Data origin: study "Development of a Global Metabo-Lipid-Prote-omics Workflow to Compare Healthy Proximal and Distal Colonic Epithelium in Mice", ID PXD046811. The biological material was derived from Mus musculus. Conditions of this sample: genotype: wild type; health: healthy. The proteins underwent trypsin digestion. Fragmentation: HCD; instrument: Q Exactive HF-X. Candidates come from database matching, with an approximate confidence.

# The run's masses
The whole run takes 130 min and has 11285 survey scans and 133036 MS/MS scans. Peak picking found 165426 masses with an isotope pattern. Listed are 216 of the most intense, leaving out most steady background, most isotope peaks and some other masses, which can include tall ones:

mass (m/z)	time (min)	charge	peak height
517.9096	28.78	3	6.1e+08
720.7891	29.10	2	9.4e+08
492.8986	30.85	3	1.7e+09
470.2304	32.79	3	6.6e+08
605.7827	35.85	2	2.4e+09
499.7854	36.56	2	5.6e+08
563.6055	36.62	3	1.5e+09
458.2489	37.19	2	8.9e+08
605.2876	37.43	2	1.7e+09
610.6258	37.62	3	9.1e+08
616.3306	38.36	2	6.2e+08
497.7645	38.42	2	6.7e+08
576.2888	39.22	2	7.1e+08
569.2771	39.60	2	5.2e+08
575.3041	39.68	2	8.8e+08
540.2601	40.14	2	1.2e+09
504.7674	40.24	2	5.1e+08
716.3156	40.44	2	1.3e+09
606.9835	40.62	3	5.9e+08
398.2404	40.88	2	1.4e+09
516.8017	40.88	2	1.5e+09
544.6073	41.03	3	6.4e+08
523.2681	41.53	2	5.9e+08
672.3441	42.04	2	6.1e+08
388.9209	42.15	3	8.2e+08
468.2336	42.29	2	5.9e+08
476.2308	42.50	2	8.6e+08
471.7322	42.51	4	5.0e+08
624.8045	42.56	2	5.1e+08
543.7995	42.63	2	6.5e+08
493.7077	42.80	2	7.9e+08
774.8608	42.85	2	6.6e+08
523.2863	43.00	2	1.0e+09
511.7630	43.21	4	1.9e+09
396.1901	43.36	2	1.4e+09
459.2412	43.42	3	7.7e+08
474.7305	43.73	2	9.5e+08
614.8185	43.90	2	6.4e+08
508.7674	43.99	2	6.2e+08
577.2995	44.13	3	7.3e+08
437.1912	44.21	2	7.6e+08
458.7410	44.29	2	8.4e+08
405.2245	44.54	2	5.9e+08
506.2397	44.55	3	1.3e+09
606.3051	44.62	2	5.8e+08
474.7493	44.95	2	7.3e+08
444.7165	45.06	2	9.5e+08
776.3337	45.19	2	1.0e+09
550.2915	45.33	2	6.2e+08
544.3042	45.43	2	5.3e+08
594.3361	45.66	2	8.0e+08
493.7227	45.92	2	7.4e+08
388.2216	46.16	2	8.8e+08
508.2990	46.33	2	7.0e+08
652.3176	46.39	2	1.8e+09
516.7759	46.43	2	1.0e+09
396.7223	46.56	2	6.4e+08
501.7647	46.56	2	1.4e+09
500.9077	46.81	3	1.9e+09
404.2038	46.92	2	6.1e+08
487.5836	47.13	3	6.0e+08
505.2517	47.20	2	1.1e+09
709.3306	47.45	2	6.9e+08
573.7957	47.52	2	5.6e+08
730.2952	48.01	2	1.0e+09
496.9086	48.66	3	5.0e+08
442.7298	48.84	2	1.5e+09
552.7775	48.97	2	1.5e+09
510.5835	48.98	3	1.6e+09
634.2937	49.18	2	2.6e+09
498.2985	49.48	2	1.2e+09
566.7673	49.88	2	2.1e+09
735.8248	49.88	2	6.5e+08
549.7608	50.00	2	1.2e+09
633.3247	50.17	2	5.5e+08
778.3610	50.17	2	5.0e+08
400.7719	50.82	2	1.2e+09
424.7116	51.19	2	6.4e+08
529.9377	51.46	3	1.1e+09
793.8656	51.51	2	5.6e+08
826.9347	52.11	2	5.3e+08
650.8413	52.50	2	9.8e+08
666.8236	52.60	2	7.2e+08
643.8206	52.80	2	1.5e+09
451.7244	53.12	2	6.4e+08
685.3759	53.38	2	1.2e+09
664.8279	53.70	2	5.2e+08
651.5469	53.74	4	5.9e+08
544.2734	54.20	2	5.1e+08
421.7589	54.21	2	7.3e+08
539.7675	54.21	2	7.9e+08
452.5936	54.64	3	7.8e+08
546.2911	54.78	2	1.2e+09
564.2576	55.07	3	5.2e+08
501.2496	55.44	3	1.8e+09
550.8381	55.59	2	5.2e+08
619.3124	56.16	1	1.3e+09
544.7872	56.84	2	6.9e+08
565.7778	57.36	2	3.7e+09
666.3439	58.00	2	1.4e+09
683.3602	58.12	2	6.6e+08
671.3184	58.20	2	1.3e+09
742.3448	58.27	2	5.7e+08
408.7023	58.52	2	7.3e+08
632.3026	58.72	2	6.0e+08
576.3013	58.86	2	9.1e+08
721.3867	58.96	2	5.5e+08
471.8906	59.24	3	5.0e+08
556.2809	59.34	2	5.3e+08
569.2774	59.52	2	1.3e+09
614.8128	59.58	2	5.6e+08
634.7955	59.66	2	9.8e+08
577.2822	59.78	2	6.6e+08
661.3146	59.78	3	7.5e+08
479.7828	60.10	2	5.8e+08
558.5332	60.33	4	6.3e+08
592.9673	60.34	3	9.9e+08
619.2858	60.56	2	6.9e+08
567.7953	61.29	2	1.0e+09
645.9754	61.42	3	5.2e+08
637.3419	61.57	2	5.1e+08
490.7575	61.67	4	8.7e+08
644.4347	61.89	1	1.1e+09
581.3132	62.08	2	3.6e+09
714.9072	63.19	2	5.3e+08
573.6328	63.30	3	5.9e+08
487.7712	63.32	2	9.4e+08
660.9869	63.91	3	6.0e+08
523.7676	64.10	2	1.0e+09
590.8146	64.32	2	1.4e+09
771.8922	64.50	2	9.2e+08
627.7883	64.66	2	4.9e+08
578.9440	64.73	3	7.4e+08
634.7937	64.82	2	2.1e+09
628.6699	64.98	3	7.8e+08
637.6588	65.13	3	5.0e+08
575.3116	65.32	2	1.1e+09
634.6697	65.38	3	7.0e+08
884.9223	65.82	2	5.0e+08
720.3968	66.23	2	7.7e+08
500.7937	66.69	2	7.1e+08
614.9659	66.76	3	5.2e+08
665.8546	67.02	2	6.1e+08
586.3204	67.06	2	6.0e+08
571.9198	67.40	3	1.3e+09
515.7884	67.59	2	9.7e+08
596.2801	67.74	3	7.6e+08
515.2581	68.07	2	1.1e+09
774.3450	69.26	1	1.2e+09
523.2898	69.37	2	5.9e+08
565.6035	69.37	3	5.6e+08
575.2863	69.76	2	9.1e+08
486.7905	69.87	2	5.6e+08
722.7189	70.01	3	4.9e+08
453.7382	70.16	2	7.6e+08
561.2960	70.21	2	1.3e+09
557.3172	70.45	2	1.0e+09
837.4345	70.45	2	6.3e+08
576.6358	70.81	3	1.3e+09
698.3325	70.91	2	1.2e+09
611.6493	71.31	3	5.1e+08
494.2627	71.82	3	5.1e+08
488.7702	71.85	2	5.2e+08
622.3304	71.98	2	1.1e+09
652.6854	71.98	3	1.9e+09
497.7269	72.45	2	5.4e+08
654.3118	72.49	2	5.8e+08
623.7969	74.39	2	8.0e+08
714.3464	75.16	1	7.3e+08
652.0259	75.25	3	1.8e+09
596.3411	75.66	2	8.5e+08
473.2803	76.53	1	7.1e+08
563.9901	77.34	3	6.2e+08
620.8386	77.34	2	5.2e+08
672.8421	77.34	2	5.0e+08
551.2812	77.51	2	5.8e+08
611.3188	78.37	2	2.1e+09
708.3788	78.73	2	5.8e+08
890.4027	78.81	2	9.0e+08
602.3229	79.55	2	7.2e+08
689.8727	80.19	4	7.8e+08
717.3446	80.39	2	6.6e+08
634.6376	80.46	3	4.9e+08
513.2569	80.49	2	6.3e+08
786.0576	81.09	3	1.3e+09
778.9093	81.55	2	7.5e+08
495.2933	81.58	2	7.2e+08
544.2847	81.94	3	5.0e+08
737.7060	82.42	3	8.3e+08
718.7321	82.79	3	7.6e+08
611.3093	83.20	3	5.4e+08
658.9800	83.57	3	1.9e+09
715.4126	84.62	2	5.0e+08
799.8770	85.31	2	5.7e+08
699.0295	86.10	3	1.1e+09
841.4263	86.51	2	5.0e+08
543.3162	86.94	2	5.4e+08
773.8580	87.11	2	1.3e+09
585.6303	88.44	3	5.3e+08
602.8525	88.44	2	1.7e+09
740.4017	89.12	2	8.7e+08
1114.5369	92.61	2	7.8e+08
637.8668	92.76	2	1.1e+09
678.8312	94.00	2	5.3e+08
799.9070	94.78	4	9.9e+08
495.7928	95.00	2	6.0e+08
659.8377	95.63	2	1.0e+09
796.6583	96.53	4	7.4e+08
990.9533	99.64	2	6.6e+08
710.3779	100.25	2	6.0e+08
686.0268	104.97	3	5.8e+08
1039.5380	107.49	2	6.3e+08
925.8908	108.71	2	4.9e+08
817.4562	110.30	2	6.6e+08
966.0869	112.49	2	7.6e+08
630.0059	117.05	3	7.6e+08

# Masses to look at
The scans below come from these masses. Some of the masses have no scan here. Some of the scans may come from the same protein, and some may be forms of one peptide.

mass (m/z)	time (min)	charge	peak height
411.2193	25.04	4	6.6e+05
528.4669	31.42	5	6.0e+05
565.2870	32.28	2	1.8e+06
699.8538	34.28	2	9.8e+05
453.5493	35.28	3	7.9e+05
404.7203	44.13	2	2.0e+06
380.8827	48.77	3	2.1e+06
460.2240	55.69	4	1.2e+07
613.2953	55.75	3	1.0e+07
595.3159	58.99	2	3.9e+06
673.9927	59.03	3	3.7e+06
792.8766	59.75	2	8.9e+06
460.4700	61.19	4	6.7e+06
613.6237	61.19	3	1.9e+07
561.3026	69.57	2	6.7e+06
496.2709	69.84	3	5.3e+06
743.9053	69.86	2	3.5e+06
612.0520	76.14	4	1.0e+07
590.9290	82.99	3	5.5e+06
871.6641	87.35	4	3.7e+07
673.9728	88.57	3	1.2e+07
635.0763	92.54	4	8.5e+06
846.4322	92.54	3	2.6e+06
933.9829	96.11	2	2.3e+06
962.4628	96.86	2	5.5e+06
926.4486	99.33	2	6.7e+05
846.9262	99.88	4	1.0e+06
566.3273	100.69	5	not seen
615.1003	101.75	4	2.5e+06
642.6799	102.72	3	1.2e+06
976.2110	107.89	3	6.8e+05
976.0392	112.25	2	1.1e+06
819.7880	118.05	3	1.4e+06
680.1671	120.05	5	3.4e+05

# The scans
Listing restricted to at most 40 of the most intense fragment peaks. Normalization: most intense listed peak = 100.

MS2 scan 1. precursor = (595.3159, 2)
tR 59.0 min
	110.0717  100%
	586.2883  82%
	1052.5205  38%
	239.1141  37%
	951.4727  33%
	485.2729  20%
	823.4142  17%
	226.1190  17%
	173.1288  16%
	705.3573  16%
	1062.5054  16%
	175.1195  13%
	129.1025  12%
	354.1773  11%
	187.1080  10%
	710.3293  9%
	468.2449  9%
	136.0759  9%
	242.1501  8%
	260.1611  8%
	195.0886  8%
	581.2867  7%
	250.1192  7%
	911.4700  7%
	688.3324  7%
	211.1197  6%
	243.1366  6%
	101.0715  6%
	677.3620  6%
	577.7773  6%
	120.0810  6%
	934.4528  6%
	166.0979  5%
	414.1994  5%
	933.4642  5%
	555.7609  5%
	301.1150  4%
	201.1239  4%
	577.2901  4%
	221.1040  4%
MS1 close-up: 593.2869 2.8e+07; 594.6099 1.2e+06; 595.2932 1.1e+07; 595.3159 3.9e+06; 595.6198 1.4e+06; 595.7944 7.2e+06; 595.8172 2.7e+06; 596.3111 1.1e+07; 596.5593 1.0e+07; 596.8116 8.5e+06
Call: YKDQGIPQQL
Chance of being right: 60%
Not ruled out: something unlisted (confidence 40%)
From: Protein stum homolog (Stum, Q0VBF8), if the peptide is right
Fragment matches: 260.1611 y(2) +QL | 485.2729 y(4) +PQ | 705.3573 b(6) | 242.1501 y(2)-H2O | 243.1366 y(2)-NH3 | 468.2449 y(4)-NH3 | 688.3324 b(6)-NH3 | 677.3620 a(6) | 101.0715 immonium Q | 136.0759 immonium Y

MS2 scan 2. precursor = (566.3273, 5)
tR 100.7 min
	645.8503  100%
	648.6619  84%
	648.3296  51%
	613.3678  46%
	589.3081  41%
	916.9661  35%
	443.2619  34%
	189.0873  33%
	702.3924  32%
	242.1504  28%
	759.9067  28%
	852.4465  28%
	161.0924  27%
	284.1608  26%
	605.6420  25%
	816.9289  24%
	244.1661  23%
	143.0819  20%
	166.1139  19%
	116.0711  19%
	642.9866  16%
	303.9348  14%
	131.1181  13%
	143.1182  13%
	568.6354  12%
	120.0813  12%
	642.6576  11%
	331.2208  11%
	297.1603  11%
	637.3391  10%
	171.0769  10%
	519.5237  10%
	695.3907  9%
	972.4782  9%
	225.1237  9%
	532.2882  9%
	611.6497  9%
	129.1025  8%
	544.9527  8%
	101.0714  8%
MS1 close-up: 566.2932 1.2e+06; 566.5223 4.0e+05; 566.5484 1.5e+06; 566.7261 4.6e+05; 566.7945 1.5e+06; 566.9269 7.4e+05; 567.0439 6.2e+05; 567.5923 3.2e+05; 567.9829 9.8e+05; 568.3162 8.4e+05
Call: EIKEVIELPVKHPELFEALGIAQPK
Chance of being right: 60%
Not ruled out: something unlisted (confidence 40%)
From: 26S proteasome regulatory subunit 8 (Psmc5, P62196), if the peptide is right
Fragment matches: 244.1661 y(2) +PK | 443.2619 y(4) +AQ | 613.3678 y(6) +GI | 129.1025 y(1)-H2O | 225.1237 b(2)-H2O | 695.3907 b(6)-NH3 | 101.0714 immonium Q | 120.0813 immonium F

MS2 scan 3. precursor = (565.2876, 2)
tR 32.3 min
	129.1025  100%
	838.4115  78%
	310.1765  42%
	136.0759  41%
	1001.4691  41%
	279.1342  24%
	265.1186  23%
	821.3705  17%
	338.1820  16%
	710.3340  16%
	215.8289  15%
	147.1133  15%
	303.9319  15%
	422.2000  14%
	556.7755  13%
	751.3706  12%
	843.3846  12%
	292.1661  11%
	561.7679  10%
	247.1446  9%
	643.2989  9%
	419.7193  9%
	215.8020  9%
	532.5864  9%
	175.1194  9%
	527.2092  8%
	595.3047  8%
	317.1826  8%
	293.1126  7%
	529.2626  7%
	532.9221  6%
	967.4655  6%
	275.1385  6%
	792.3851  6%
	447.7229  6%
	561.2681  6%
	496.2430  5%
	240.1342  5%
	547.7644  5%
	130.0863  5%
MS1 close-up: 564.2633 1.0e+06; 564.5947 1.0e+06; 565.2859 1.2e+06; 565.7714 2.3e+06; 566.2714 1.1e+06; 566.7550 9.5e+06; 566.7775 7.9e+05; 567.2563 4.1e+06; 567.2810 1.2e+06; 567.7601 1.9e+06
Call: KYSGGVAEYR
Chance of being right: 99%
From: GMP reductase 2 (Gmpr2, Q99L27)
Fragment matches: 175.1194 y(1) +R | 338.1820 y(2) +Y | 751.3706 y(7) | 838.4115 y(8) +S | 1001.4691 y(9) +Y | 292.1661 b(2) +KY | 792.3851 b(8) | 821.3705 y(8)-NH3 | 275.1385 b(2)-NH3 | 556.7755 prec-NH3^2 | 136.0759 immonium Y

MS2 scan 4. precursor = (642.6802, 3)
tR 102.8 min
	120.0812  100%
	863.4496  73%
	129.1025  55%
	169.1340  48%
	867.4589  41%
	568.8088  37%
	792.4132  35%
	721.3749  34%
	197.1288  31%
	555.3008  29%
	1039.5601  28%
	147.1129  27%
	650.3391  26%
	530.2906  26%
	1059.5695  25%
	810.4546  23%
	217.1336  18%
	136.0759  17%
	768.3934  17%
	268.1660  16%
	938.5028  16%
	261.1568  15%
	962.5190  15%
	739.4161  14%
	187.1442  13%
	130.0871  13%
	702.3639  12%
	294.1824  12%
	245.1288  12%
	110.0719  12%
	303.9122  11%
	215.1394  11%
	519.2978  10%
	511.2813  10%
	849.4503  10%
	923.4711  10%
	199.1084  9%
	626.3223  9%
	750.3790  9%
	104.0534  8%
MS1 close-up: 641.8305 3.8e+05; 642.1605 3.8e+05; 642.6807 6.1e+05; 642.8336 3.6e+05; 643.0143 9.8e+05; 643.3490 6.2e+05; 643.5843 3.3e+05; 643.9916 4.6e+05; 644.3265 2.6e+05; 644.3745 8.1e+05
Call: LKYFDTVPVAAAMC[Carbamidomethyl]VLK
Chance of being right: 99%
From: Splicing factor 3B subunit 3 (Sf3b3, Q921M3)
Fragment matches: 147.1129 y(1) +K | 519.2978 y(4) +C[Carbamidomethyl]VL | 650.3391 y(5) +M | 721.3749 y(6) +A | 792.4132 y(7) +A | 863.4496 y(8) +A | 962.5190 y(9) +V | 1059.5695 y(10) +P | 530.2906 y(10)^2 | 768.3934 b(6) | 867.4589 b(7) +V | 129.1025 y(1)-H2O | 130.0871 y(1)-NH3 | 750.3790 b(6)-H2O | 849.4503 b(7)-H2O | 169.1340 internal VP-CO | 197.1288 internal VP | 268.1660 internal PVA | 104.0534 immonium M | 120.0812 immonium F | 136.0759 immonium Y

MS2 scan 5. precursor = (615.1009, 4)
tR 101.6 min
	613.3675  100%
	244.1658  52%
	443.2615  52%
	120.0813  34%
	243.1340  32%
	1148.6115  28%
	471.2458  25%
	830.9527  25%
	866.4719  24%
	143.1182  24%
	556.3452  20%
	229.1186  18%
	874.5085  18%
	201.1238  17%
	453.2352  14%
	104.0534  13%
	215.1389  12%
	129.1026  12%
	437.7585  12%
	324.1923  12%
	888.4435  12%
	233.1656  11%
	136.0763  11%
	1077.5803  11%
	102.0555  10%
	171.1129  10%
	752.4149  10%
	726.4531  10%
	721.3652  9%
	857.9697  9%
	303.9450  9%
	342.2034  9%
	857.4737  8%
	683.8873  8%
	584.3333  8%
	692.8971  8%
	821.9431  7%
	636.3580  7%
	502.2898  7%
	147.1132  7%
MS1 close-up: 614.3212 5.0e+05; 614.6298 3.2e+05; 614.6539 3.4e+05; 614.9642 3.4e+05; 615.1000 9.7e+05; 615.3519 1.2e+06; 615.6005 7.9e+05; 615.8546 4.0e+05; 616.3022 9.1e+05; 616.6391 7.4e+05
Call: EVIELPVKHPELFEALGIAQPK
Chance of being right: 99%
From: 26S proteasome regulatory subunit 8 (Psmc5, P62196)
Fragment matches: 147.1132 y(1) +K | 244.1658 y(2) +P | 443.2615 y(4) +AQ | 556.3452 y(5) +I | 613.3675 y(6) +G | 726.4531 y(7) +L | 229.1186 b(2) +EV | 342.2034 b(3) +I | 471.2458 b(4) +E | 584.3333 b(5) +L | 636.3580 b(11)^2 | 692.8971 b(12)^2 +L | 830.9527 b(14)^2 +FE | 866.4719 b(15)^2 +A | 129.1026 y(1)-H2O | 324.1923 b(3)-H2O | 453.2352 b(4)-H2O | 683.8873 b(12)-H2O^2 | 821.9431 b(14)-H2O^2 | 857.4737 b(15)-H2O^2 | 102.0555 a(1) | 201.1238 a(2) | 143.1182 internal LG-CO | 171.1129 internal LG | 215.1389 internal IE-CO | 243.1340 internal IE | 120.0813 immonium F | 857.9697 b(15)-H2O^2 iso1

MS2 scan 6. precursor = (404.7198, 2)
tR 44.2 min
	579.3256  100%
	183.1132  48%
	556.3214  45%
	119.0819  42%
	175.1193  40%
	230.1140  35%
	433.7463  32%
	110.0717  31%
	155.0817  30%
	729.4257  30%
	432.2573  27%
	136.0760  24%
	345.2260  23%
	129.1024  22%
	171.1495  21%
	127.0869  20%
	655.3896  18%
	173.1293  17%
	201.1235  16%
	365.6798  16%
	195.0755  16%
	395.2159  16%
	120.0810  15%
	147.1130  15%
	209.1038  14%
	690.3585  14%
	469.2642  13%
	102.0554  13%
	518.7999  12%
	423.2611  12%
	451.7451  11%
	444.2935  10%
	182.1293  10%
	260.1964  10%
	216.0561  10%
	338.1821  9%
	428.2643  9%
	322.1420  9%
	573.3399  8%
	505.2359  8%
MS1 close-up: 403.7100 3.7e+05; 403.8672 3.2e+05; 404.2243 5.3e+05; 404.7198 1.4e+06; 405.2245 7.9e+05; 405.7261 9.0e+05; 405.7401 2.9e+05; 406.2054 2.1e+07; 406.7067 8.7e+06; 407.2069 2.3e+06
Call: TQFSGLR
Chance of being right: 99%
From: Lysosomal alpha-mannosidase (Man2b1, O09159)
Fragment matches: 175.1193 y(1) +R | 345.2260 y(3) +GL | 432.2573 y(4) +S | 579.3256 y(5) +F | 230.1140 b(2) +TQ | 690.3585 y(6)-NH3 | 120.0810 immonium F

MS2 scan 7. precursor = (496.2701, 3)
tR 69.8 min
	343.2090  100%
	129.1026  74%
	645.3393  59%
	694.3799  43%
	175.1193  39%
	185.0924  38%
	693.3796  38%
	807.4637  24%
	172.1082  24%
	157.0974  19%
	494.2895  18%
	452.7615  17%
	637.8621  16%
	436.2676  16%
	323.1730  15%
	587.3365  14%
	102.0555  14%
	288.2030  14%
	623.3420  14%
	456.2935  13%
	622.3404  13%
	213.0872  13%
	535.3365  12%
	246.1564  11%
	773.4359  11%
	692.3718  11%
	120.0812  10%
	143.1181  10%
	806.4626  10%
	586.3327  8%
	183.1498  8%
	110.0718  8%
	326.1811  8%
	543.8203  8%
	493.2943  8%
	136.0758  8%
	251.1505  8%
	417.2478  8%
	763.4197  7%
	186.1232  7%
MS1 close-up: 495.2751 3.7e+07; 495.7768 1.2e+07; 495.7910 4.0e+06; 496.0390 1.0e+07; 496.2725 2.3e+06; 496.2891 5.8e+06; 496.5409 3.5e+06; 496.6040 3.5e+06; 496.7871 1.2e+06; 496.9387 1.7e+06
Call: DPTSVTLKPMEIR
Chance of being right: 99%
From: Lysosomal alpha-mannosidase (Man2b1, O09159)
Fragment matches: 175.1193 y(1) +R | 288.2030 y(2) +I | 417.2478 y(3) +E | 645.3393 y(5) +PM | 323.1730 y(5)^2 | 773.4359 y(6) +K | 494.2895 y(8)^2 +TL | 543.8203 y(9)^2 +V | 587.3365 y(10)^2 +S | 637.8621 y(11)^2 +T | 213.0872 b(2) +DP | 185.0924 a(2) | 102.0555 immonium E

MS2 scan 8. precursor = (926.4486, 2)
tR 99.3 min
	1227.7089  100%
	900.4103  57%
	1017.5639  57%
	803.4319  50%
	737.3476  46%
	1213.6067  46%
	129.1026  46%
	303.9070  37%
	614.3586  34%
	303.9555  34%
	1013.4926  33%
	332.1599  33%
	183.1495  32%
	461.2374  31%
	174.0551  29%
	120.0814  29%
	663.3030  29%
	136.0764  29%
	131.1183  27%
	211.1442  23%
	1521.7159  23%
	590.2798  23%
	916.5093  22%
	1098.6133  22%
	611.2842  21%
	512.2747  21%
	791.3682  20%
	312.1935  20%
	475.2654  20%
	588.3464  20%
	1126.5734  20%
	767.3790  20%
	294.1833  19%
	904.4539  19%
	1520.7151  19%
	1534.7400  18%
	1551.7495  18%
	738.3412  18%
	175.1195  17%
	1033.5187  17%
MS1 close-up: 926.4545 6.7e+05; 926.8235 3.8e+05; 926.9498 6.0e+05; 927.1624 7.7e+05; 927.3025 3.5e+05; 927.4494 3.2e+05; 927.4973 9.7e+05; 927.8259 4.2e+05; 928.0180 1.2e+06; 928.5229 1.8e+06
Call: LW[Dioxidation]SGYSLLYFEGQEK
Chance of being right: 90%
From: Collagen alpha-2(IV) chain (Col4a2, P08122)
Fragment matches: 461.2374 y(4) | 590.2798 y(5) +E | 737.3476 y(6) +F | 900.4103 y(7) +Y | 1013.4926 y(8) +L | 1126.5734 y(9) +L | 1213.6067 y(10) +S | 1520.7151 y(13) +SGY | 332.1599 b(2) +LW[Dioxidation] | 129.1026 y(1)-H2O | 120.0814 immonium F | 136.0764 immonium Y | 1521.7159 y(13) iso1

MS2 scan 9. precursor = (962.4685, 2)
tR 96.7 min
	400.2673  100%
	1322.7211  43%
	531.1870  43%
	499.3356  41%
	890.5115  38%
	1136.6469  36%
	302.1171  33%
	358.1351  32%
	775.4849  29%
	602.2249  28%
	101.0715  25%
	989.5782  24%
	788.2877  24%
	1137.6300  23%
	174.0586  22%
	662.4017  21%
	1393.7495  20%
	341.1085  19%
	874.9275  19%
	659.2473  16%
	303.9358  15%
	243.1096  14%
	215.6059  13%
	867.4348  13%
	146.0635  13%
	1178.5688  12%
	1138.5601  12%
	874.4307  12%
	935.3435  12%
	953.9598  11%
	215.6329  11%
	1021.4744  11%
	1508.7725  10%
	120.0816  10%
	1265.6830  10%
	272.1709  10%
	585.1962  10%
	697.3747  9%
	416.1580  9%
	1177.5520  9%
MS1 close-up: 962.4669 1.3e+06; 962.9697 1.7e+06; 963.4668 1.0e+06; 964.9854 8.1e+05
Call: [Acetyl]-MQNDAGEFVDLYVPRK
Chance of being right: 99%
From: Small ribosomal subunit protein eS21 (Rps21, Q9CQR2)
Fragment matches: 400.2673 y(3) +PRK | 499.3356 y(4) +V | 662.4017 y(5) +Y | 775.4849 y(6) +L | 890.5115 y(7) +D | 989.5782 y(8) +V | 1136.6469 y(9) +F | 1265.6830 y(10) +E | 1322.7211 y(11) +G | 1393.7495 y(12) +A | 697.3747 y(12)^2 | 1508.7725 y(13) +D | 174.0586 b(1) +[Acetyl]-M | 302.1171 b(2) +Q | 416.1580 b(3) +N | 531.1870 b(4) +D | 602.2249 b(5) +A | 659.2473 b(6) +G | 788.2877 b(7) +E | 867.4348 y(15)-NH3^2 | 585.1962 b(5)-NH3 | 146.0635 a(1) | 953.9598 prec-NH3^2 | 243.1096 internal QN | 358.1351 internal QND | 101.0715 immonium Q | 120.0816 immonium F

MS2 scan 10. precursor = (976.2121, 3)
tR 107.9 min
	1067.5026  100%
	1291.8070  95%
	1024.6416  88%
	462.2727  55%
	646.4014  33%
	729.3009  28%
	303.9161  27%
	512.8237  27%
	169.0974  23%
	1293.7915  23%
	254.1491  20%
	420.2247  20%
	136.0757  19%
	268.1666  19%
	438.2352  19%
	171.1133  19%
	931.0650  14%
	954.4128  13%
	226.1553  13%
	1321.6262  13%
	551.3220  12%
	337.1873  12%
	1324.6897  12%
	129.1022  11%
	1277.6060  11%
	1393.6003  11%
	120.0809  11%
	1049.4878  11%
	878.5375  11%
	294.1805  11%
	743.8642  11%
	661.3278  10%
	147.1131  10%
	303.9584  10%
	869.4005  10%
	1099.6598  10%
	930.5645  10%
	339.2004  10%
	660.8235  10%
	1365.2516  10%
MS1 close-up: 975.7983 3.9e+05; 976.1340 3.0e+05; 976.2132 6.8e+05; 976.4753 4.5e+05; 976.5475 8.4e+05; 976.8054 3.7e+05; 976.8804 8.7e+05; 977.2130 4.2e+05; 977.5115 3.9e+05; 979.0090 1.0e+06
Call: TPPC[Carbamidomethyl]C[Carbamidomethyl]LPQIPGVTTLPAVPPSKLELLK
Chance of being right: 60%
Not ruled out: something unlisted (confidence 40%)
From: Eukaryotic translation initiation factor 4E-binding protein 3 (Eif4ebp3, Q80VV3), if the peptide is right
Fragment matches: 147.1131 y(1) +K | 1024.6416 y(9) | 512.8237 y(9)^2 | 1291.8070 y(12) +PAV | 646.4014 y(12)^2 | 930.5645 y(18)^2 | 1099.6598 y(21)^2 +PQI | 729.3009 b(6) | 954.4128 b(8) +PQ | 1067.5026 b(9) +I | 129.1022 y(1)-H2O | 1049.4878 b(9)-H2O | 171.1133 a(2) | 268.1666 a(3) | 169.0974 internal PA | 254.1491 internal PGV | 294.1805 internal VPP | 339.2004 internal LPQ | 462.2727 internal PAVPP | 931.0650 y(18)^2 iso1

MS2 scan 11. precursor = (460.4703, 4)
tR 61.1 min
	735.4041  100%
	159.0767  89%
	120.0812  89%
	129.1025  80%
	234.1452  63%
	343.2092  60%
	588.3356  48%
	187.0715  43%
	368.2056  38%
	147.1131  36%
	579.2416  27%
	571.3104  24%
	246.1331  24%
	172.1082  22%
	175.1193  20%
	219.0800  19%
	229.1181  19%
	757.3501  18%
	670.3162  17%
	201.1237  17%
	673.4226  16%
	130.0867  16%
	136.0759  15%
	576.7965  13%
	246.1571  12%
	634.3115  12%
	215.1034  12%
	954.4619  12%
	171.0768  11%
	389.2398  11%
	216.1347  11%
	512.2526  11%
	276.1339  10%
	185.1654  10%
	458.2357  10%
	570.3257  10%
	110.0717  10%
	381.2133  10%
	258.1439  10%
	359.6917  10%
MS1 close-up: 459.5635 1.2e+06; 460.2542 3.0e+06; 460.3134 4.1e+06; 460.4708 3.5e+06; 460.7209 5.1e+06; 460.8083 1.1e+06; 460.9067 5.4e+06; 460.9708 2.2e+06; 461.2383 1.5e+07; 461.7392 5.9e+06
Call: N[Deamidated]GKYDLDFKSPDDPAR
Chance of being right: 85%
Not ruled out: something unlisted (confidence 15%)
From: Beta-enolase (Eno3, P21550)
Fragment matches: 175.1193 y(1) +R | 246.1571 y(2) +A | 343.2092 y(3) +P | 172.1082 y(3)^2 | 458.2357 y(4) +D | 670.3162 y(6) +PD | 757.3501 y(7) +S | 579.2416 b(5) | 120.0812 immonium F | 136.0759 immonium Y

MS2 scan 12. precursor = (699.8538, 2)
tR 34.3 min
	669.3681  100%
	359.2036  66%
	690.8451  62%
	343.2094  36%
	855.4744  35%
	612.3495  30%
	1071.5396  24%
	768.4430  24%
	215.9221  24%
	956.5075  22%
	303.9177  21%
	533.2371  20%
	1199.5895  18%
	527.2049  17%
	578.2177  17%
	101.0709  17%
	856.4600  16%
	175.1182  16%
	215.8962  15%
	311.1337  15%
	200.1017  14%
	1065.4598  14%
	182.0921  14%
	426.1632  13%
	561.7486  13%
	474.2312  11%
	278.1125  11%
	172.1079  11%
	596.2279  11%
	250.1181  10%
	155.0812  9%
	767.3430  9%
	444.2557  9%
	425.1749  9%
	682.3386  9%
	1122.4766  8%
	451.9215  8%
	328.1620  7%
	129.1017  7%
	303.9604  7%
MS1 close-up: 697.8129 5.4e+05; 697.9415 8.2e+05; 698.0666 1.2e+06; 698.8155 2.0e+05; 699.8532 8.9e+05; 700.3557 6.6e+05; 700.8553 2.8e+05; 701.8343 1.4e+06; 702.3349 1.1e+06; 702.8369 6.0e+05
Call: QAQDTSVGPATPAR
Chance of being right: 99%
From: Receptor-interacting serine/threonine-protein kinase 3 (Ripk3, Q9QZL0)
Fragment matches: 175.1182 y(1) +R | 343.2094 y(3) +PA | 444.2557 y(4) +T | 612.3495 y(6) +PA | 669.3681 y(7) +G | 768.4430 y(8) +V | 855.4744 y(9) +S | 956.5075 y(10) +T | 1071.5396 y(11) +D | 1199.5895 y(12) +Q | 200.1017 b(2) +QA | 328.1620 b(3) +Q | 182.0921 b(2)-H2O | 311.1337 b(3)-NH3 | 425.1749 b(4)-H2O | 426.1632 b(4)-NH3 | 527.2049 b(5)-NH3 | 101.0709 a(1) | 172.1079 a(2) | 690.8451 prec-H2O^2 | 155.0812 internal GP

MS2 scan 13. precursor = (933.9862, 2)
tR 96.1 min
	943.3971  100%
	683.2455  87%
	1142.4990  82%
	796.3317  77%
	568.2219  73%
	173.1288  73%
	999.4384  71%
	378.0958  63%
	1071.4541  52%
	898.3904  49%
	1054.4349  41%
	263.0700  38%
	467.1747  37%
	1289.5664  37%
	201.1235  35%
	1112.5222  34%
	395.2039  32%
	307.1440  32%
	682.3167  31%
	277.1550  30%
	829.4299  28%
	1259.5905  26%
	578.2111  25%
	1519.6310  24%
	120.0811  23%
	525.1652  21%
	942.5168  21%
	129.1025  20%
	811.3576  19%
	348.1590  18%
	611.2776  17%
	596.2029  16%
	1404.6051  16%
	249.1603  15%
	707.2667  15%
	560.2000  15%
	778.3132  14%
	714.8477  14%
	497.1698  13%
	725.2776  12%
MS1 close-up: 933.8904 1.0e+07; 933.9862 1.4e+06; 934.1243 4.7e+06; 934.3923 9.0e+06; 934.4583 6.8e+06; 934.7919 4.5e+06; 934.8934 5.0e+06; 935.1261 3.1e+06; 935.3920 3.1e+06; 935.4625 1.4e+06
Call: IYITDGQMQLTVLTDR
Chance of being right: 60%
Not ruled out: something unlisted (confidence 40%)
From: Lysosomal alpha-mannosidase (Man2b1, O09159), if the peptide is right
Fragment matches: 277.1550 b(2) +IY | 249.1603 a(2)
Probable second peptide in the scan: TVM[Oxidation]DDFAQFLDTC[Carbamidomethyl]C[Carbamidomethyl]K, charge 2, m/z 933.89; its peaks: 201.1235 b(2) | 307.1440 y(2) | 348.1590 b(3) | 467.1747 y(3) | 568.2219 y(4) | 578.2111 b(5) | 683.2455 y(5) | 725.2776 b(6) | 796.3317 y(6) | 943.3971 y(7) | 1071.4541 y(8) | 1142.4990 y(9) | 1289.5664 y(10)

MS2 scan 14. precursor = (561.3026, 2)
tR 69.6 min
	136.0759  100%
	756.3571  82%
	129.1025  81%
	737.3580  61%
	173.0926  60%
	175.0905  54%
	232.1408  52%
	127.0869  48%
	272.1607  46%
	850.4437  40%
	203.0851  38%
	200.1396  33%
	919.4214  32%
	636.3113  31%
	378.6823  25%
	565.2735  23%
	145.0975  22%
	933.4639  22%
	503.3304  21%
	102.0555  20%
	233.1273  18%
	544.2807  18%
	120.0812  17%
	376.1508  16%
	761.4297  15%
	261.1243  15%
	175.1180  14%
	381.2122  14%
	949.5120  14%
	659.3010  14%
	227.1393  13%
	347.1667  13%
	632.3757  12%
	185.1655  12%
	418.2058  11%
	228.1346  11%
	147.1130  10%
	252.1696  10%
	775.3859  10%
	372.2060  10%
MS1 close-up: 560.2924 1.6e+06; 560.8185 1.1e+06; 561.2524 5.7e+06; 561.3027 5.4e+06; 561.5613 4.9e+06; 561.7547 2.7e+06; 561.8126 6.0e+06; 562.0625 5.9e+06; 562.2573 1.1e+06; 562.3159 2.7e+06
Call: TLGLTVNM[Oxidation]TR
Chance of being right: 90%
From: Usp47 protein (Usp47, Q6PFY4)
Fragment matches: 175.1180 y(1) +R | 636.3113 y(5) | 737.3580 y(6) +T | 850.4437 y(7) +L | 272.1607 b(3) +TLG
Probable second peptide in the scan: AMYPDYFSK, charge 2, m/z 561.25; its peaks: 147.1130 y(1) | 203.0851 b(2) | 381.2122 y(3) | 659.3010 y(5) | 756.3571 y(6) | 919.4214 y(7)

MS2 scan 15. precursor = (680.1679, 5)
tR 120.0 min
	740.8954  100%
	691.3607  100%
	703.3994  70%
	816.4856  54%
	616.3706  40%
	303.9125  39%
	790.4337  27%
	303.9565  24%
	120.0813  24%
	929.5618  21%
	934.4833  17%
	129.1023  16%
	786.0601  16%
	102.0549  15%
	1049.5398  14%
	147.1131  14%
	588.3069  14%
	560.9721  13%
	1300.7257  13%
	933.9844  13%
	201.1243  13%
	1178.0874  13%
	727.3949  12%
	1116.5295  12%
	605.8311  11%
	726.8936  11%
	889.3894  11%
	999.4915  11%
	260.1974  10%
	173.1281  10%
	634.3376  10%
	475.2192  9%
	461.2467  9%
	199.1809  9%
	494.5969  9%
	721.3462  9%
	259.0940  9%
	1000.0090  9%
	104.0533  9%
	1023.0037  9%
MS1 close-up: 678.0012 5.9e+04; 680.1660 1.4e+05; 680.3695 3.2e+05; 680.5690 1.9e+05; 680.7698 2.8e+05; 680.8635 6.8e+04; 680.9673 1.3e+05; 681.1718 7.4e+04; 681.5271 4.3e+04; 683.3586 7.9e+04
Call: KRFPQHTIMAGNVVTGEMVEELILSGADIIK
Chance of being right: 99%
From: GMP reductase 2 (Gmpr2, Q99L27)
Fragment matches: 147.1131 y(1) +K | 260.1974 y(2) +I | 616.3706 y(6) | 703.3994 y(7) +S | 816.4856 y(8) +L | 929.5618 y(9) +I | 1300.7257 y(12) +EEL | 605.8311 b(10)^2 | 634.3376 b(11)^2 +G | 691.3607 b(12)^2 +N | 461.2467 b(12)^3 | 740.8954 b(13)^2 +V | 790.4337 b(14)^2 +V | 560.9721 b(15)^3 +T | 933.9844 b(17)^2 +GE | 999.4915 b(18)^2 +M | 1178.0874 b(21)^2 +VEE | 129.1023 y(1)-H2O | 173.1281 internal VT-CO | 201.1243 internal VT | 259.0940 internal EE | 102.0549 immonium E | 104.0533 immonium M | 120.0813 immonium F | 934.4833 b(17)^2 iso1

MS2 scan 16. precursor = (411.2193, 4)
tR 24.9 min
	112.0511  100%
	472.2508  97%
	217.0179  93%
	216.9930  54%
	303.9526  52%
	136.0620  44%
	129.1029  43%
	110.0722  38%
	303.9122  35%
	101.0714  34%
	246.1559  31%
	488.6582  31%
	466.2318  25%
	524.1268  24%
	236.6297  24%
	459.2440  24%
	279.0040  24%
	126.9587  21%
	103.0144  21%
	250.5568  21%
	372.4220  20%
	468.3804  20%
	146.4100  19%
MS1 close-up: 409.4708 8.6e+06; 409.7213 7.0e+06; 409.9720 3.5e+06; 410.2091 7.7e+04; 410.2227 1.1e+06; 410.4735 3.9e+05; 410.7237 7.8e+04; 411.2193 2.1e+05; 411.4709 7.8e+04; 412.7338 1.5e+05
Call: KKEPAISSQNSPEAR
Chance of being right: 60%
Not ruled out: something unlisted (confidence 40%)
From: Transcription elongation factor A protein 1 (Tcea1, P10711), if the peptide is right
Fragment matches: 246.1559 y(2) +AR | 472.2508 y(4) +PE | 236.6297 y(4)^2 | 129.1029 b(2)^2 +KK | 101.0714 immonium Q

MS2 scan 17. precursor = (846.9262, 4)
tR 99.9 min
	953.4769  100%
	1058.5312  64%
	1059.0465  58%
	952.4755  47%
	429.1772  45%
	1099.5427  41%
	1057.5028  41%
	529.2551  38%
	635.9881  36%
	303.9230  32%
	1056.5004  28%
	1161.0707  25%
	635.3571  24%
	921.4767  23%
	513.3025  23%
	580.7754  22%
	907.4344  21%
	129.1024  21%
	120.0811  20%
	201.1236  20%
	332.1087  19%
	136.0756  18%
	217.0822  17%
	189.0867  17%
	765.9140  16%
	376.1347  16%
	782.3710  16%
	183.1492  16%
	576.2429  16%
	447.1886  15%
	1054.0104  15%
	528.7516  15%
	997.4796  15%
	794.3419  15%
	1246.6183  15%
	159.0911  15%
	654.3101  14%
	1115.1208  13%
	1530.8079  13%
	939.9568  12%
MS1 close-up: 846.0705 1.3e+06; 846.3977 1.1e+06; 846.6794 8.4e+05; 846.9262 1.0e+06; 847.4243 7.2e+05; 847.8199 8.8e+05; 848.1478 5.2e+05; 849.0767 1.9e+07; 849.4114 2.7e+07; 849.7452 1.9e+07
Call: NDKSYWLSTTAPLPMM[Oxidation]PVAEEEIKPYISR isolated at M+2
Chance of being right: 25%
Not ruled out: NDKSYWLSTTAPLPM[Oxidation]MPVAEEEIKPYISR isolated at M+2 (confidence 20%); NDKSYWLSTTAPLP[Oxidation]MMPVAEEEIKPYISR isolated at M+2 (confidence 10%); something unlisted (confidence 45%)
These differ only in where the modification sits.
From: Collagen alpha-2(IV) chain (Col4a2, P08122), if the peptide is right
Fragment matches for the leading candidate: 635.3571 y(5) | 1530.8079 y(13) | 765.9140 y(13)^2 | 953.4769 y(16)^2 +PMM[Oxidation] | 635.9881 y(16)^3 | 1058.5312 y(18)^2 +PL | 794.3419 b(6) | 907.4344 b(7) +L | 1246.6183 y(10)-NH3 | 921.4767 y(16)-CH4SO^2 | 376.1347 internal PMM[Oxidation] | 136.0756 immonium Y | 159.0911 immonium W

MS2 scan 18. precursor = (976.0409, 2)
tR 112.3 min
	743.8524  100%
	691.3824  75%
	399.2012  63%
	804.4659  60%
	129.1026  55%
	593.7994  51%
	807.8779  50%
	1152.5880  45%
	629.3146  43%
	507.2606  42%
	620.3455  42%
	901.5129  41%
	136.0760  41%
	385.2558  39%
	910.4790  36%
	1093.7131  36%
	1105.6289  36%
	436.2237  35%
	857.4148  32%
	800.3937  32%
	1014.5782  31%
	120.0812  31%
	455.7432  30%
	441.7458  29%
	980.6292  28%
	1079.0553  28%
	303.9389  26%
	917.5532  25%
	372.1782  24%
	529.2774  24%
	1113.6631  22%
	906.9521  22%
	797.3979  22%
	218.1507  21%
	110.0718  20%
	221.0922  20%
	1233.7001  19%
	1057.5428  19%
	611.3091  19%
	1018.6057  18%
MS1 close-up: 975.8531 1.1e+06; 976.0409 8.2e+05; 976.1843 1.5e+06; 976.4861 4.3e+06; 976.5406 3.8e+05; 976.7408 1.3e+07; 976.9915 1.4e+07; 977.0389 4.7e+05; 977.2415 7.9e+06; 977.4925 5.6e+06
Call: C[Pyro-carbamidomethyl]KEENTIILQQLLPLR
Chance of being right: 35%
Not ruled out: something unlisted (confidence 65%)
From: Neurolysin, mitochondrial (Nln, Q91YP2), if the peptide is right
Fragment matches: 385.2558 y(3) +PLR | 980.6292 y(8) | 1093.7131 y(9) +I

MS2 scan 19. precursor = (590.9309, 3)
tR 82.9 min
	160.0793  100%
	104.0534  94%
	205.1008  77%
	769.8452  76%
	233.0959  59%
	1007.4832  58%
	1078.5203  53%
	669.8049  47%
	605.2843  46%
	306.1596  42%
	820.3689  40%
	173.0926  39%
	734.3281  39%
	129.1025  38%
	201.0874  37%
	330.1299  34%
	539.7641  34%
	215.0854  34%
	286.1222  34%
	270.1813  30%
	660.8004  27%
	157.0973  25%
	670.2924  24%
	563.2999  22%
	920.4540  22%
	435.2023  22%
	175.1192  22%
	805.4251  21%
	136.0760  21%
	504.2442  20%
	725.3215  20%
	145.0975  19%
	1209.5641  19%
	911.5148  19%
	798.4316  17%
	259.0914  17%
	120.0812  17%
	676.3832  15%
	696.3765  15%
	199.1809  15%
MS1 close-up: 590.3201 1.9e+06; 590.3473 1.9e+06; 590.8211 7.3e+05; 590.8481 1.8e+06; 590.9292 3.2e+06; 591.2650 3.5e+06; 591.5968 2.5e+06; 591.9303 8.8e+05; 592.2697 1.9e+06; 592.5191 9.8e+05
Call: MTAEEMASDELKEMR
Chance of being right: 99%
From: Transcription elongation factor A protein 1 (Tcea1, P10711)
Fragment matches: 175.1192 y(1) +R | 306.1596 y(2) +M | 435.2023 y(3) +E | 563.2999 y(4) +K | 676.3832 y(5) +L | 805.4251 y(6) +E | 920.4540 y(7) +D | 1007.4832 y(8) +S | 504.2442 y(8)^2 | 1078.5203 y(9) +A | 539.7641 y(9)^2 | 1209.5641 y(10) +M | 605.2843 y(10)^2 | 669.8049 y(11)^2 +E | 734.3281 y(12)^2 +E | 769.8452 y(13)^2 +A | 820.3689 y(14)^2 +T | 233.0959 b(2) +MT | 660.8004 y(11)-H2O^2 | 725.3215 y(12)-H2O^2 | 215.0854 b(2)-H2O | 286.1222 b(3)-H2O | 205.1008 a(2) | 145.0975 internal TA-CO | 173.0926 internal TA | 201.0874 internal AE | 259.0914 internal EE | 330.1299 internal AEE | 104.0534 immonium M

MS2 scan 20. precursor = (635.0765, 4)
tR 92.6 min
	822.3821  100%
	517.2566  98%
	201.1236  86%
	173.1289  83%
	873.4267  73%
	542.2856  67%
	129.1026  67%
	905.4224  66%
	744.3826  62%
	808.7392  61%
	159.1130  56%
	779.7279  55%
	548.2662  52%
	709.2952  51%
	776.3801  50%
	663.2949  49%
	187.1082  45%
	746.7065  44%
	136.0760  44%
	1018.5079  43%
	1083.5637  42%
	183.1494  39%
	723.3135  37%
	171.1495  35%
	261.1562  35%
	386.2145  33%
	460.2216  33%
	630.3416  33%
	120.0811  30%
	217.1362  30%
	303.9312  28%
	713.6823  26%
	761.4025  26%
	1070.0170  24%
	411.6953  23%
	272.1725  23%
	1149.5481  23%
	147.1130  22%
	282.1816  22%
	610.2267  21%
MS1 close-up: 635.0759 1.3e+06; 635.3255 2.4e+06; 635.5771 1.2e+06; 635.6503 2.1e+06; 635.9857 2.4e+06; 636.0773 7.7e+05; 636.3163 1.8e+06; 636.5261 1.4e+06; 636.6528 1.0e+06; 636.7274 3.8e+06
Call: LSVVDQEKVDKFMIELDGTENK
Chance of being right: 99%
From: Beta-enolase (Eno3, P21550)
Fragment matches: 147.1130 y(1) +K | 261.1562 y(2) +N | 548.2662 y(5) +GTE | 663.2949 y(6) +D | 776.3801 y(7) +L | 905.4224 y(8) +E | 1018.5079 y(9) +I | 1149.5481 y(10) +M | 1070.0170 y(18)^2 | 713.6823 y(18)^3 | 746.7065 y(19)^3 +V | 779.7279 y(20)^3 +V | 808.7392 y(21)^3 +S | 201.1236 b(2) +LS | 129.1026 y(1)-H2O | 282.1816 b(3)-H2O | 173.1289 a(2) | 159.1130 internal SV-CO | 187.1082 internal SV | 120.0811 immonium F

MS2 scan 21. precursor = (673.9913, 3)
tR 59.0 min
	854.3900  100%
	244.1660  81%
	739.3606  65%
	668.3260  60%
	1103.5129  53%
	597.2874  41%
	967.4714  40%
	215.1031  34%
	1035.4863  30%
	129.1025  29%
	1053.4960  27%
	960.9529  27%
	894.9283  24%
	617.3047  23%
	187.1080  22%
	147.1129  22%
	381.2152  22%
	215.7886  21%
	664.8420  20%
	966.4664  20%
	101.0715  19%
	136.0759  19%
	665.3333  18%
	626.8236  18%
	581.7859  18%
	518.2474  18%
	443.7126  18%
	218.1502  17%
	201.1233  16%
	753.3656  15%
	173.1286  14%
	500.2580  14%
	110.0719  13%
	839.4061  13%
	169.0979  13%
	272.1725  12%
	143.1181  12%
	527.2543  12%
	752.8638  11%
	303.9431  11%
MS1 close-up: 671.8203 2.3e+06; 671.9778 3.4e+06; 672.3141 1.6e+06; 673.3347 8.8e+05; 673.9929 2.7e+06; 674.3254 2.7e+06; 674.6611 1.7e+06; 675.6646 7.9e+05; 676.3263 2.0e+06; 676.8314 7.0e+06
Call: VDQSLHTNASLDAASEYAK
Chance of being right: 99%
From: Neurolysin, mitochondrial (Nln, Q91YP2)
Fragment matches: 147.1129 y(1) +K | 218.1502 y(2) +A | 381.2152 y(3) +Y | 597.2874 y(5) +SE | 668.3260 y(6) +A | 739.3606 y(7) +A | 854.3900 y(8) +D | 967.4714 y(9) +L | 839.4061 y(16)^2 | 960.9529 y(18)^2 +DQ | 215.1031 b(2) +VD | 966.4664 b(9) | 1053.4960 b(10) +S | 527.2543 b(10)^2 | 129.1025 y(1)-H2O | 201.1233 y(2)-NH3 | 894.9283 y(17)-NH3^2 | 1035.4863 b(10)-H2O | 518.2474 b(10)-H2O^2 | 187.1080 a(2) | 101.0715 immonium Q | 110.0719 immonium H | 136.0759 immonium Y

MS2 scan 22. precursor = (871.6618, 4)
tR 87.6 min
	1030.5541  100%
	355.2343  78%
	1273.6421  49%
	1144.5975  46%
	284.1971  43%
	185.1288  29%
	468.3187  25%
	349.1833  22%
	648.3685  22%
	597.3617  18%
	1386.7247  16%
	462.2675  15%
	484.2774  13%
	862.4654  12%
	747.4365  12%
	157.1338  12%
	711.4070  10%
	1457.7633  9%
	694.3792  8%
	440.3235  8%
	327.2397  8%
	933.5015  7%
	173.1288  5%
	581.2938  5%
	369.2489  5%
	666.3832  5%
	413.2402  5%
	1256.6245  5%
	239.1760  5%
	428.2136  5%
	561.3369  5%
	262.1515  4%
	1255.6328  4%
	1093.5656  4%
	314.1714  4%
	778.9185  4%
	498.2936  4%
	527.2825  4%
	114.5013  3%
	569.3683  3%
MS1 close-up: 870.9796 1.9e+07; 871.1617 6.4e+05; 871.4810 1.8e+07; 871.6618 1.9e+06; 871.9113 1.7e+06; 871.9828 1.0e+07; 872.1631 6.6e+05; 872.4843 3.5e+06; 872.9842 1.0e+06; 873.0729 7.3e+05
Call: unassigned
Some peaks fit a peptide that may have been co-isolated: AIVAIENPADVSVISSR, charge 2, m/z 870.98; its peaks: 185.1288 b(2) | 262.1515 y(2) | 284.1971 b(3) | 349.1833 y(3) | 355.2343 b(4) | 462.2675 y(4) | 468.3187 b(5) | 561.3369 y(5) | 597.3617 b(6) | 648.3685 y(6) | 711.4070 b(7) | 747.4365 y(7) | 862.4654 y(8) | 933.5015 y(9) | 1030.5541 y(10) | 1144.5975 y(11) | 1273.6421 y(12) | 1386.7247 y(13) | 1457.7633 y(14)

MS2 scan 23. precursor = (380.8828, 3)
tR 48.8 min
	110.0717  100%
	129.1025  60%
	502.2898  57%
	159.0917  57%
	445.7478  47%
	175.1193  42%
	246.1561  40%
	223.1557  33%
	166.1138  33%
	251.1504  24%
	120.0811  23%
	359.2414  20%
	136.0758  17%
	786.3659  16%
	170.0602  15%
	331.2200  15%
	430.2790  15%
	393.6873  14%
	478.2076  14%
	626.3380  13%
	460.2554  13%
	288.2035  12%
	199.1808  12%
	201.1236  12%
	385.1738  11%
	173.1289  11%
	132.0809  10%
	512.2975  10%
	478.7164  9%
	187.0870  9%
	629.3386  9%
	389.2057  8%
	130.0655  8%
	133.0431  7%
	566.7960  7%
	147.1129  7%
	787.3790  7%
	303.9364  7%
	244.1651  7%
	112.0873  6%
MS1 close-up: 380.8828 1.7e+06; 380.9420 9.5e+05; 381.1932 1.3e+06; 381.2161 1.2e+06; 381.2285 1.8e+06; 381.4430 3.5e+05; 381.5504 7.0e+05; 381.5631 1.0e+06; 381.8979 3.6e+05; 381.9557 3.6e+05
Call: HLLMSIDRR
Chance of being right: 99%
From: Small ribosomal subunit protein uS15m (Mrps15, Q9DC71)
Fragment matches: 175.1193 y(1) +R | 331.2200 y(2) +R | 166.1138 y(2)^2 | 389.2057 y(6)^2 | 445.7478 y(7)^2 +L | 502.2898 y(8)^2 +L | 251.1504 b(2) +HL | 629.3386 y(5)-NH3 | 223.1557 a(2) | 173.1289 internal SI-CO | 201.1236 internal SI | 110.0717 immonium H | 112.0873 immonium R-NH3

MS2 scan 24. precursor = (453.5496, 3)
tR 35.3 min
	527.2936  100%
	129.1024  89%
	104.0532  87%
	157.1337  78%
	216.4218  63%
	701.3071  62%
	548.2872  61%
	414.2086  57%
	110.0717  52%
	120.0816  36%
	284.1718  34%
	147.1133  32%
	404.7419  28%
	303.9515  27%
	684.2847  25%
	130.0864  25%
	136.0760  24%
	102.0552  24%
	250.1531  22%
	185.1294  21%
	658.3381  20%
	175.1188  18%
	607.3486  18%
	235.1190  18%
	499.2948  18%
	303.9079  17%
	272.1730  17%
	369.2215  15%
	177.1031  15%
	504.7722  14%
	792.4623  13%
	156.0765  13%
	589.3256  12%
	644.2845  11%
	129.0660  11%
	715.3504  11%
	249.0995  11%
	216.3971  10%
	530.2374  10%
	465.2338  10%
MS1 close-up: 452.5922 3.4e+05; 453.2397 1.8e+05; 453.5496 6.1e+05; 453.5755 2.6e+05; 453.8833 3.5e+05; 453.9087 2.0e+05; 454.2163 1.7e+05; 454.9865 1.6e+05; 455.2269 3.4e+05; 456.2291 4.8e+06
Call: GRAELMGNMDHK
Chance of being right: 99%
From: Sialoadhesin (Siglec1, Q62230)
Fragment matches: 147.1133 y(1) +K | 284.1718 y(2) +H | 530.2374 y(4) +MD | 644.2845 y(5) +N | 701.3071 y(6) +G | 414.2086 b(4) | 527.2936 b(5) +L | 658.3381 b(6) +M | 715.3504 b(7) +G | 129.1024 y(1)-H2O | 130.0864 y(1)-NH3 | 684.2847 y(6)-NH3 | 102.0552 immonium E | 104.0532 immonium M | 110.0717 immonium H

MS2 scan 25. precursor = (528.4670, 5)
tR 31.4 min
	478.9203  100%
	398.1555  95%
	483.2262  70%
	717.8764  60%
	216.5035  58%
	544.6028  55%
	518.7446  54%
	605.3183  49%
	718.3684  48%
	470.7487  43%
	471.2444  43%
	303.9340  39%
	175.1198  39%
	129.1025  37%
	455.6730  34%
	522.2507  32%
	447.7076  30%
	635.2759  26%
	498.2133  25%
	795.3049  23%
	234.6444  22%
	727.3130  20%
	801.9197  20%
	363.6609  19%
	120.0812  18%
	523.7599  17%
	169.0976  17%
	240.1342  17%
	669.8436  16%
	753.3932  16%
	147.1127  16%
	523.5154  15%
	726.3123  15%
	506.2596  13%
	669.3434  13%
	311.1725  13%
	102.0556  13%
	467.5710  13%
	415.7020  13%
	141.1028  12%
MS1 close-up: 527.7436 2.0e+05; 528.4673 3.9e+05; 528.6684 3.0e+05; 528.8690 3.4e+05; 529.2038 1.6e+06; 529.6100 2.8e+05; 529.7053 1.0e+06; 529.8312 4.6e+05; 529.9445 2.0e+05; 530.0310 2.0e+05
Call: HRDDTTPAAAPAPQGLEHGKRPC[Carbamidomethyl]R
Chance of being right: 90%
From: FAD-linked sulfhydryl oxidase ALR (Gfer, P56213)
Fragment matches: 175.1198 y(1) +R | 605.3183 y(10)^2 | 669.3434 y(11)^2 +Q | 717.8764 y(12)^2 +P | 478.9203 y(12)^3 | 753.3932 y(13)^2 +A | 801.9197 y(14)^2 +P | 726.3123 b(6) | 363.6609 b(6)^2 | 447.7076 b(8)^2 +PA | 483.2262 b(9)^2 +A | 518.7446 b(10)^2 +A | 240.1342 internal PAA | 311.1725 internal PAAA | 102.0556 immonium E | 669.8436 y(11)^2 iso1

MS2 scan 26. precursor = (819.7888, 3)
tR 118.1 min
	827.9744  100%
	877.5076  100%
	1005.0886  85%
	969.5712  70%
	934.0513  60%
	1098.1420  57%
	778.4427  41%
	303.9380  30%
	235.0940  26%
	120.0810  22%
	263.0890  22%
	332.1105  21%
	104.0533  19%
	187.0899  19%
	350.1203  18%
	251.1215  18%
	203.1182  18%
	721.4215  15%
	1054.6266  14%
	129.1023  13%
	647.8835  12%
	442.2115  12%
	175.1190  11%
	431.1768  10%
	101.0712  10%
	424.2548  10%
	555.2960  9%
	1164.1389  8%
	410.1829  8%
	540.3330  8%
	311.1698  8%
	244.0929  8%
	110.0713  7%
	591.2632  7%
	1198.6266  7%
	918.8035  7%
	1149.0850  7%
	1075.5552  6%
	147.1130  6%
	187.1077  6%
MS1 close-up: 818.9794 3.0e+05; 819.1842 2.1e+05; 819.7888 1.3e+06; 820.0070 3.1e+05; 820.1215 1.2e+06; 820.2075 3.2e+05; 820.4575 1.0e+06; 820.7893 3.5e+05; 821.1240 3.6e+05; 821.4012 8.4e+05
Call: MMSVAALVVNFSQPIAGRPSLLR
Chance of being right: 99%
From: Neurolysin, mitochondrial (Nln, Q91YP2)
Fragment matches: 175.1190 y(1) +R | 540.3330 y(10)^2 | 647.8835 y(12)^2 +SQ | 721.4215 y(13)^2 +F | 778.4427 y(14)^2 +N | 827.9744 y(15)^2 +V | 877.5076 y(16)^2 +V | 934.0513 y(17)^2 +L | 969.5712 y(18)^2 +A | 1005.0886 y(19)^2 +A | 1054.6266 y(20)^2 +V | 1098.1420 y(21)^2 +S | 263.0890 b(2) +MM | 350.1203 b(3) +S | 591.2632 b(6) +VAA | 332.1105 b(3)-H2O | 431.1768 b(4)-H2O | 235.0940 a(2) | 187.1077 internal SV | 101.0712 immonium Q | 104.0533 immonium M | 120.0810 immonium F

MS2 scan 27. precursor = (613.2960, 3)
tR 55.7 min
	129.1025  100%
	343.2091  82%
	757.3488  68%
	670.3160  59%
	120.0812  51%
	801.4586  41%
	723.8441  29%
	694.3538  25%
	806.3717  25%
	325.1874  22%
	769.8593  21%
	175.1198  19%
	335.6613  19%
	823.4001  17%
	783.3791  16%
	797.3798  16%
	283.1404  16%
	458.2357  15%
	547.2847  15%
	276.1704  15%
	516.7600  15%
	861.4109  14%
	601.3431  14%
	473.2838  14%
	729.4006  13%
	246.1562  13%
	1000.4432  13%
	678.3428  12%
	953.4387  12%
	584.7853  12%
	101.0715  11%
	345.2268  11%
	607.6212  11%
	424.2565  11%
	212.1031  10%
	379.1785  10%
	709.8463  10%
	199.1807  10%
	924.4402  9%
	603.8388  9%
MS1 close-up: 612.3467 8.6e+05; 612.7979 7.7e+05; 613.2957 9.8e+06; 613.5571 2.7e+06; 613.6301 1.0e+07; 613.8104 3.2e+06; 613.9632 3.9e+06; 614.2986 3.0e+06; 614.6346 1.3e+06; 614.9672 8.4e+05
Compared with scan 11, the neutral mass is about 0.99 Da lighter. Recurring here: that scan's y(1), y(2), y(3), y(4), y(6) and y(7).
Call: NGKYDLDFKSPDDPAR
Chance of being right: 99%
From: Beta-enolase (Eno3, P21550)
Fragment matches: 175.1198 y(1) +R | 246.1562 y(2) +A | 343.2091 y(3) +P | 458.2357 y(4) +D | 670.3160 y(6) +PD | 335.6613 y(6)^2 | 757.3488 y(7) +S | 379.1785 y(7)^2 | 516.7600 y(9)^2 +FK | 769.8593 y(13)^2 | 806.3717 b(7) | 953.4387 b(8) +F | 584.7853 b(10)^2 +KS | 283.1404 b(3)-NH3 | 607.6212 prec-NH3^3 | 276.1704 internal FK | 120.0812 immonium F
Probable second peptide in the scan: EATTEFSVDAR, charge 2, m/z 613.29; its peaks: 547.2847 y(5) | 694.3538 y(6) | 823.4001 y(7) | 924.4402 y(8)

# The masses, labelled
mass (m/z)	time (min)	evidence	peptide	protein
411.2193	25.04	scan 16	KKEPAISSQNSPEAR (uncertain)	Tcea1, if the peptide is right
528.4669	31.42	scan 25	HRDDTTPAAAPAPQGLEHGKRPC[Carbamidomethyl]R	Gfer
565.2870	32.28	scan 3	KYSGGVAEYR	Gmpr2
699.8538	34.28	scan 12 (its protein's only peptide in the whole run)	QAQDTSVGPATPAR	Ripk3 (rests on one peptide)
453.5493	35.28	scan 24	GRAELMGNMDHK	Siglec1
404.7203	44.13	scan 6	TQFSGLR	Man2b1
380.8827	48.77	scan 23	HLLMSIDRR	Mrps15
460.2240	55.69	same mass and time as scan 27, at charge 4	NGKYDLDFKSPDDPAR	Eno3
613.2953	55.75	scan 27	NGKYDLDFKSPDDPAR	Eno3
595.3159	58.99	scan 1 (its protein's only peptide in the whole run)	YKDQGIPQQL (uncertain)	Stum, if the peptide is right (rests on one peptide)
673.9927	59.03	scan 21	VDQSLHTNASLDAASEYAK	Nln
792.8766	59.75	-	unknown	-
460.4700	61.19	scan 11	N[Deamidated]GKYDLDFKSPDDPAR	Eno3
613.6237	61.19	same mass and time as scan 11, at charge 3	N[Deamidated]GKYDLDFKSPDDPAR	Eno3
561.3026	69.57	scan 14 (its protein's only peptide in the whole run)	TLGLTVNM[Oxidation]TR	Usp47 (rests on one peptide)
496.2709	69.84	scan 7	DPTSVTLKPMEIR	Man2b1
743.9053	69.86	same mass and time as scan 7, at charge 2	DPTSVTLKPMEIR	Man2b1
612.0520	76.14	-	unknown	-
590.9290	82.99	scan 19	MTAEEMASDELKEMR	Tcea1
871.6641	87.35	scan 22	unknown	-
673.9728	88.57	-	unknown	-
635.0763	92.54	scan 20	LSVVDQEKVDKFMIELDGTENK	Eno3
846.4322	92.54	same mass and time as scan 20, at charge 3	LSVVDQEKVDKFMIELDGTENK	Eno3
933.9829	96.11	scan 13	IYITDGQMQLTVLTDR (uncertain)	Man2b1, if the peptide is right
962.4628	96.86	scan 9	[Acetyl]-MQNDAGEFVDLYVPRK	Rps21
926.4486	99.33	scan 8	LW[Dioxidation]SGYSLLYFEGQEK	Col4a2
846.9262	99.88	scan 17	NDKSYWLSTTAPLPMM[Oxidation]PVAEEEIKPYISR isolated at M+2 (only a guess)	Col4a2, if the peptide is right
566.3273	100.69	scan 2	EIKEVIELPVKHPELFEALGIAQPK (uncertain)	Psmc5, if the peptide is right
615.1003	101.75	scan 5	EVIELPVKHPELFEALGIAQPK	Psmc5
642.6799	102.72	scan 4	LKYFDTVPVAAAMC[Carbamidomethyl]VLK	Sf3b3
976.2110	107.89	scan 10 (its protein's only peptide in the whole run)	TPPC[Carbamidomethyl]C[Carbamidomethyl]LPQIPGVTTLPAVPPSKLELLK (uncertain)	Eif4ebp3, if the peptide is right (rests on one peptide)
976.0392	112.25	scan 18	C[Pyro-carbamidomethyl]KEENTIILQQLLPLR (only a guess)	Nln, if the peptide is right
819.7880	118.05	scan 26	MMSVAALVVNFSQPIAGRPSLLR	Nln
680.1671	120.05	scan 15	KRFPQHTIMAGNVVTGEMVEELILSGADIIK	Gmpr2

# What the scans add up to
- Scans 3 and 15: 2 peptides of GMP reductase 2 (Gmpr2, Q99L27). These scans cover residues 147-177 and 277-286 of its 348 residues.
- Scans 6 and 7: 2 peptides of Lysosomal alpha-mannosidase (Man2b1, O09159). These scans cover residues 888-894 and 987-999 of its 1013 residues. Scan 13 may belong here too.
- Scans 11, 20 and 27: 2 peptides of Beta-enolase (Eno3, P21550). These scans cover residues 82-103 and 254-269 of its 434 residues.
- Scans 21 and 26: 2 peptides of Neurolysin, mitochondrial (Nln, Q91YP2). These scans cover residues 466-488 and 584-602 of its 704 residues. Scan 18 may belong here too.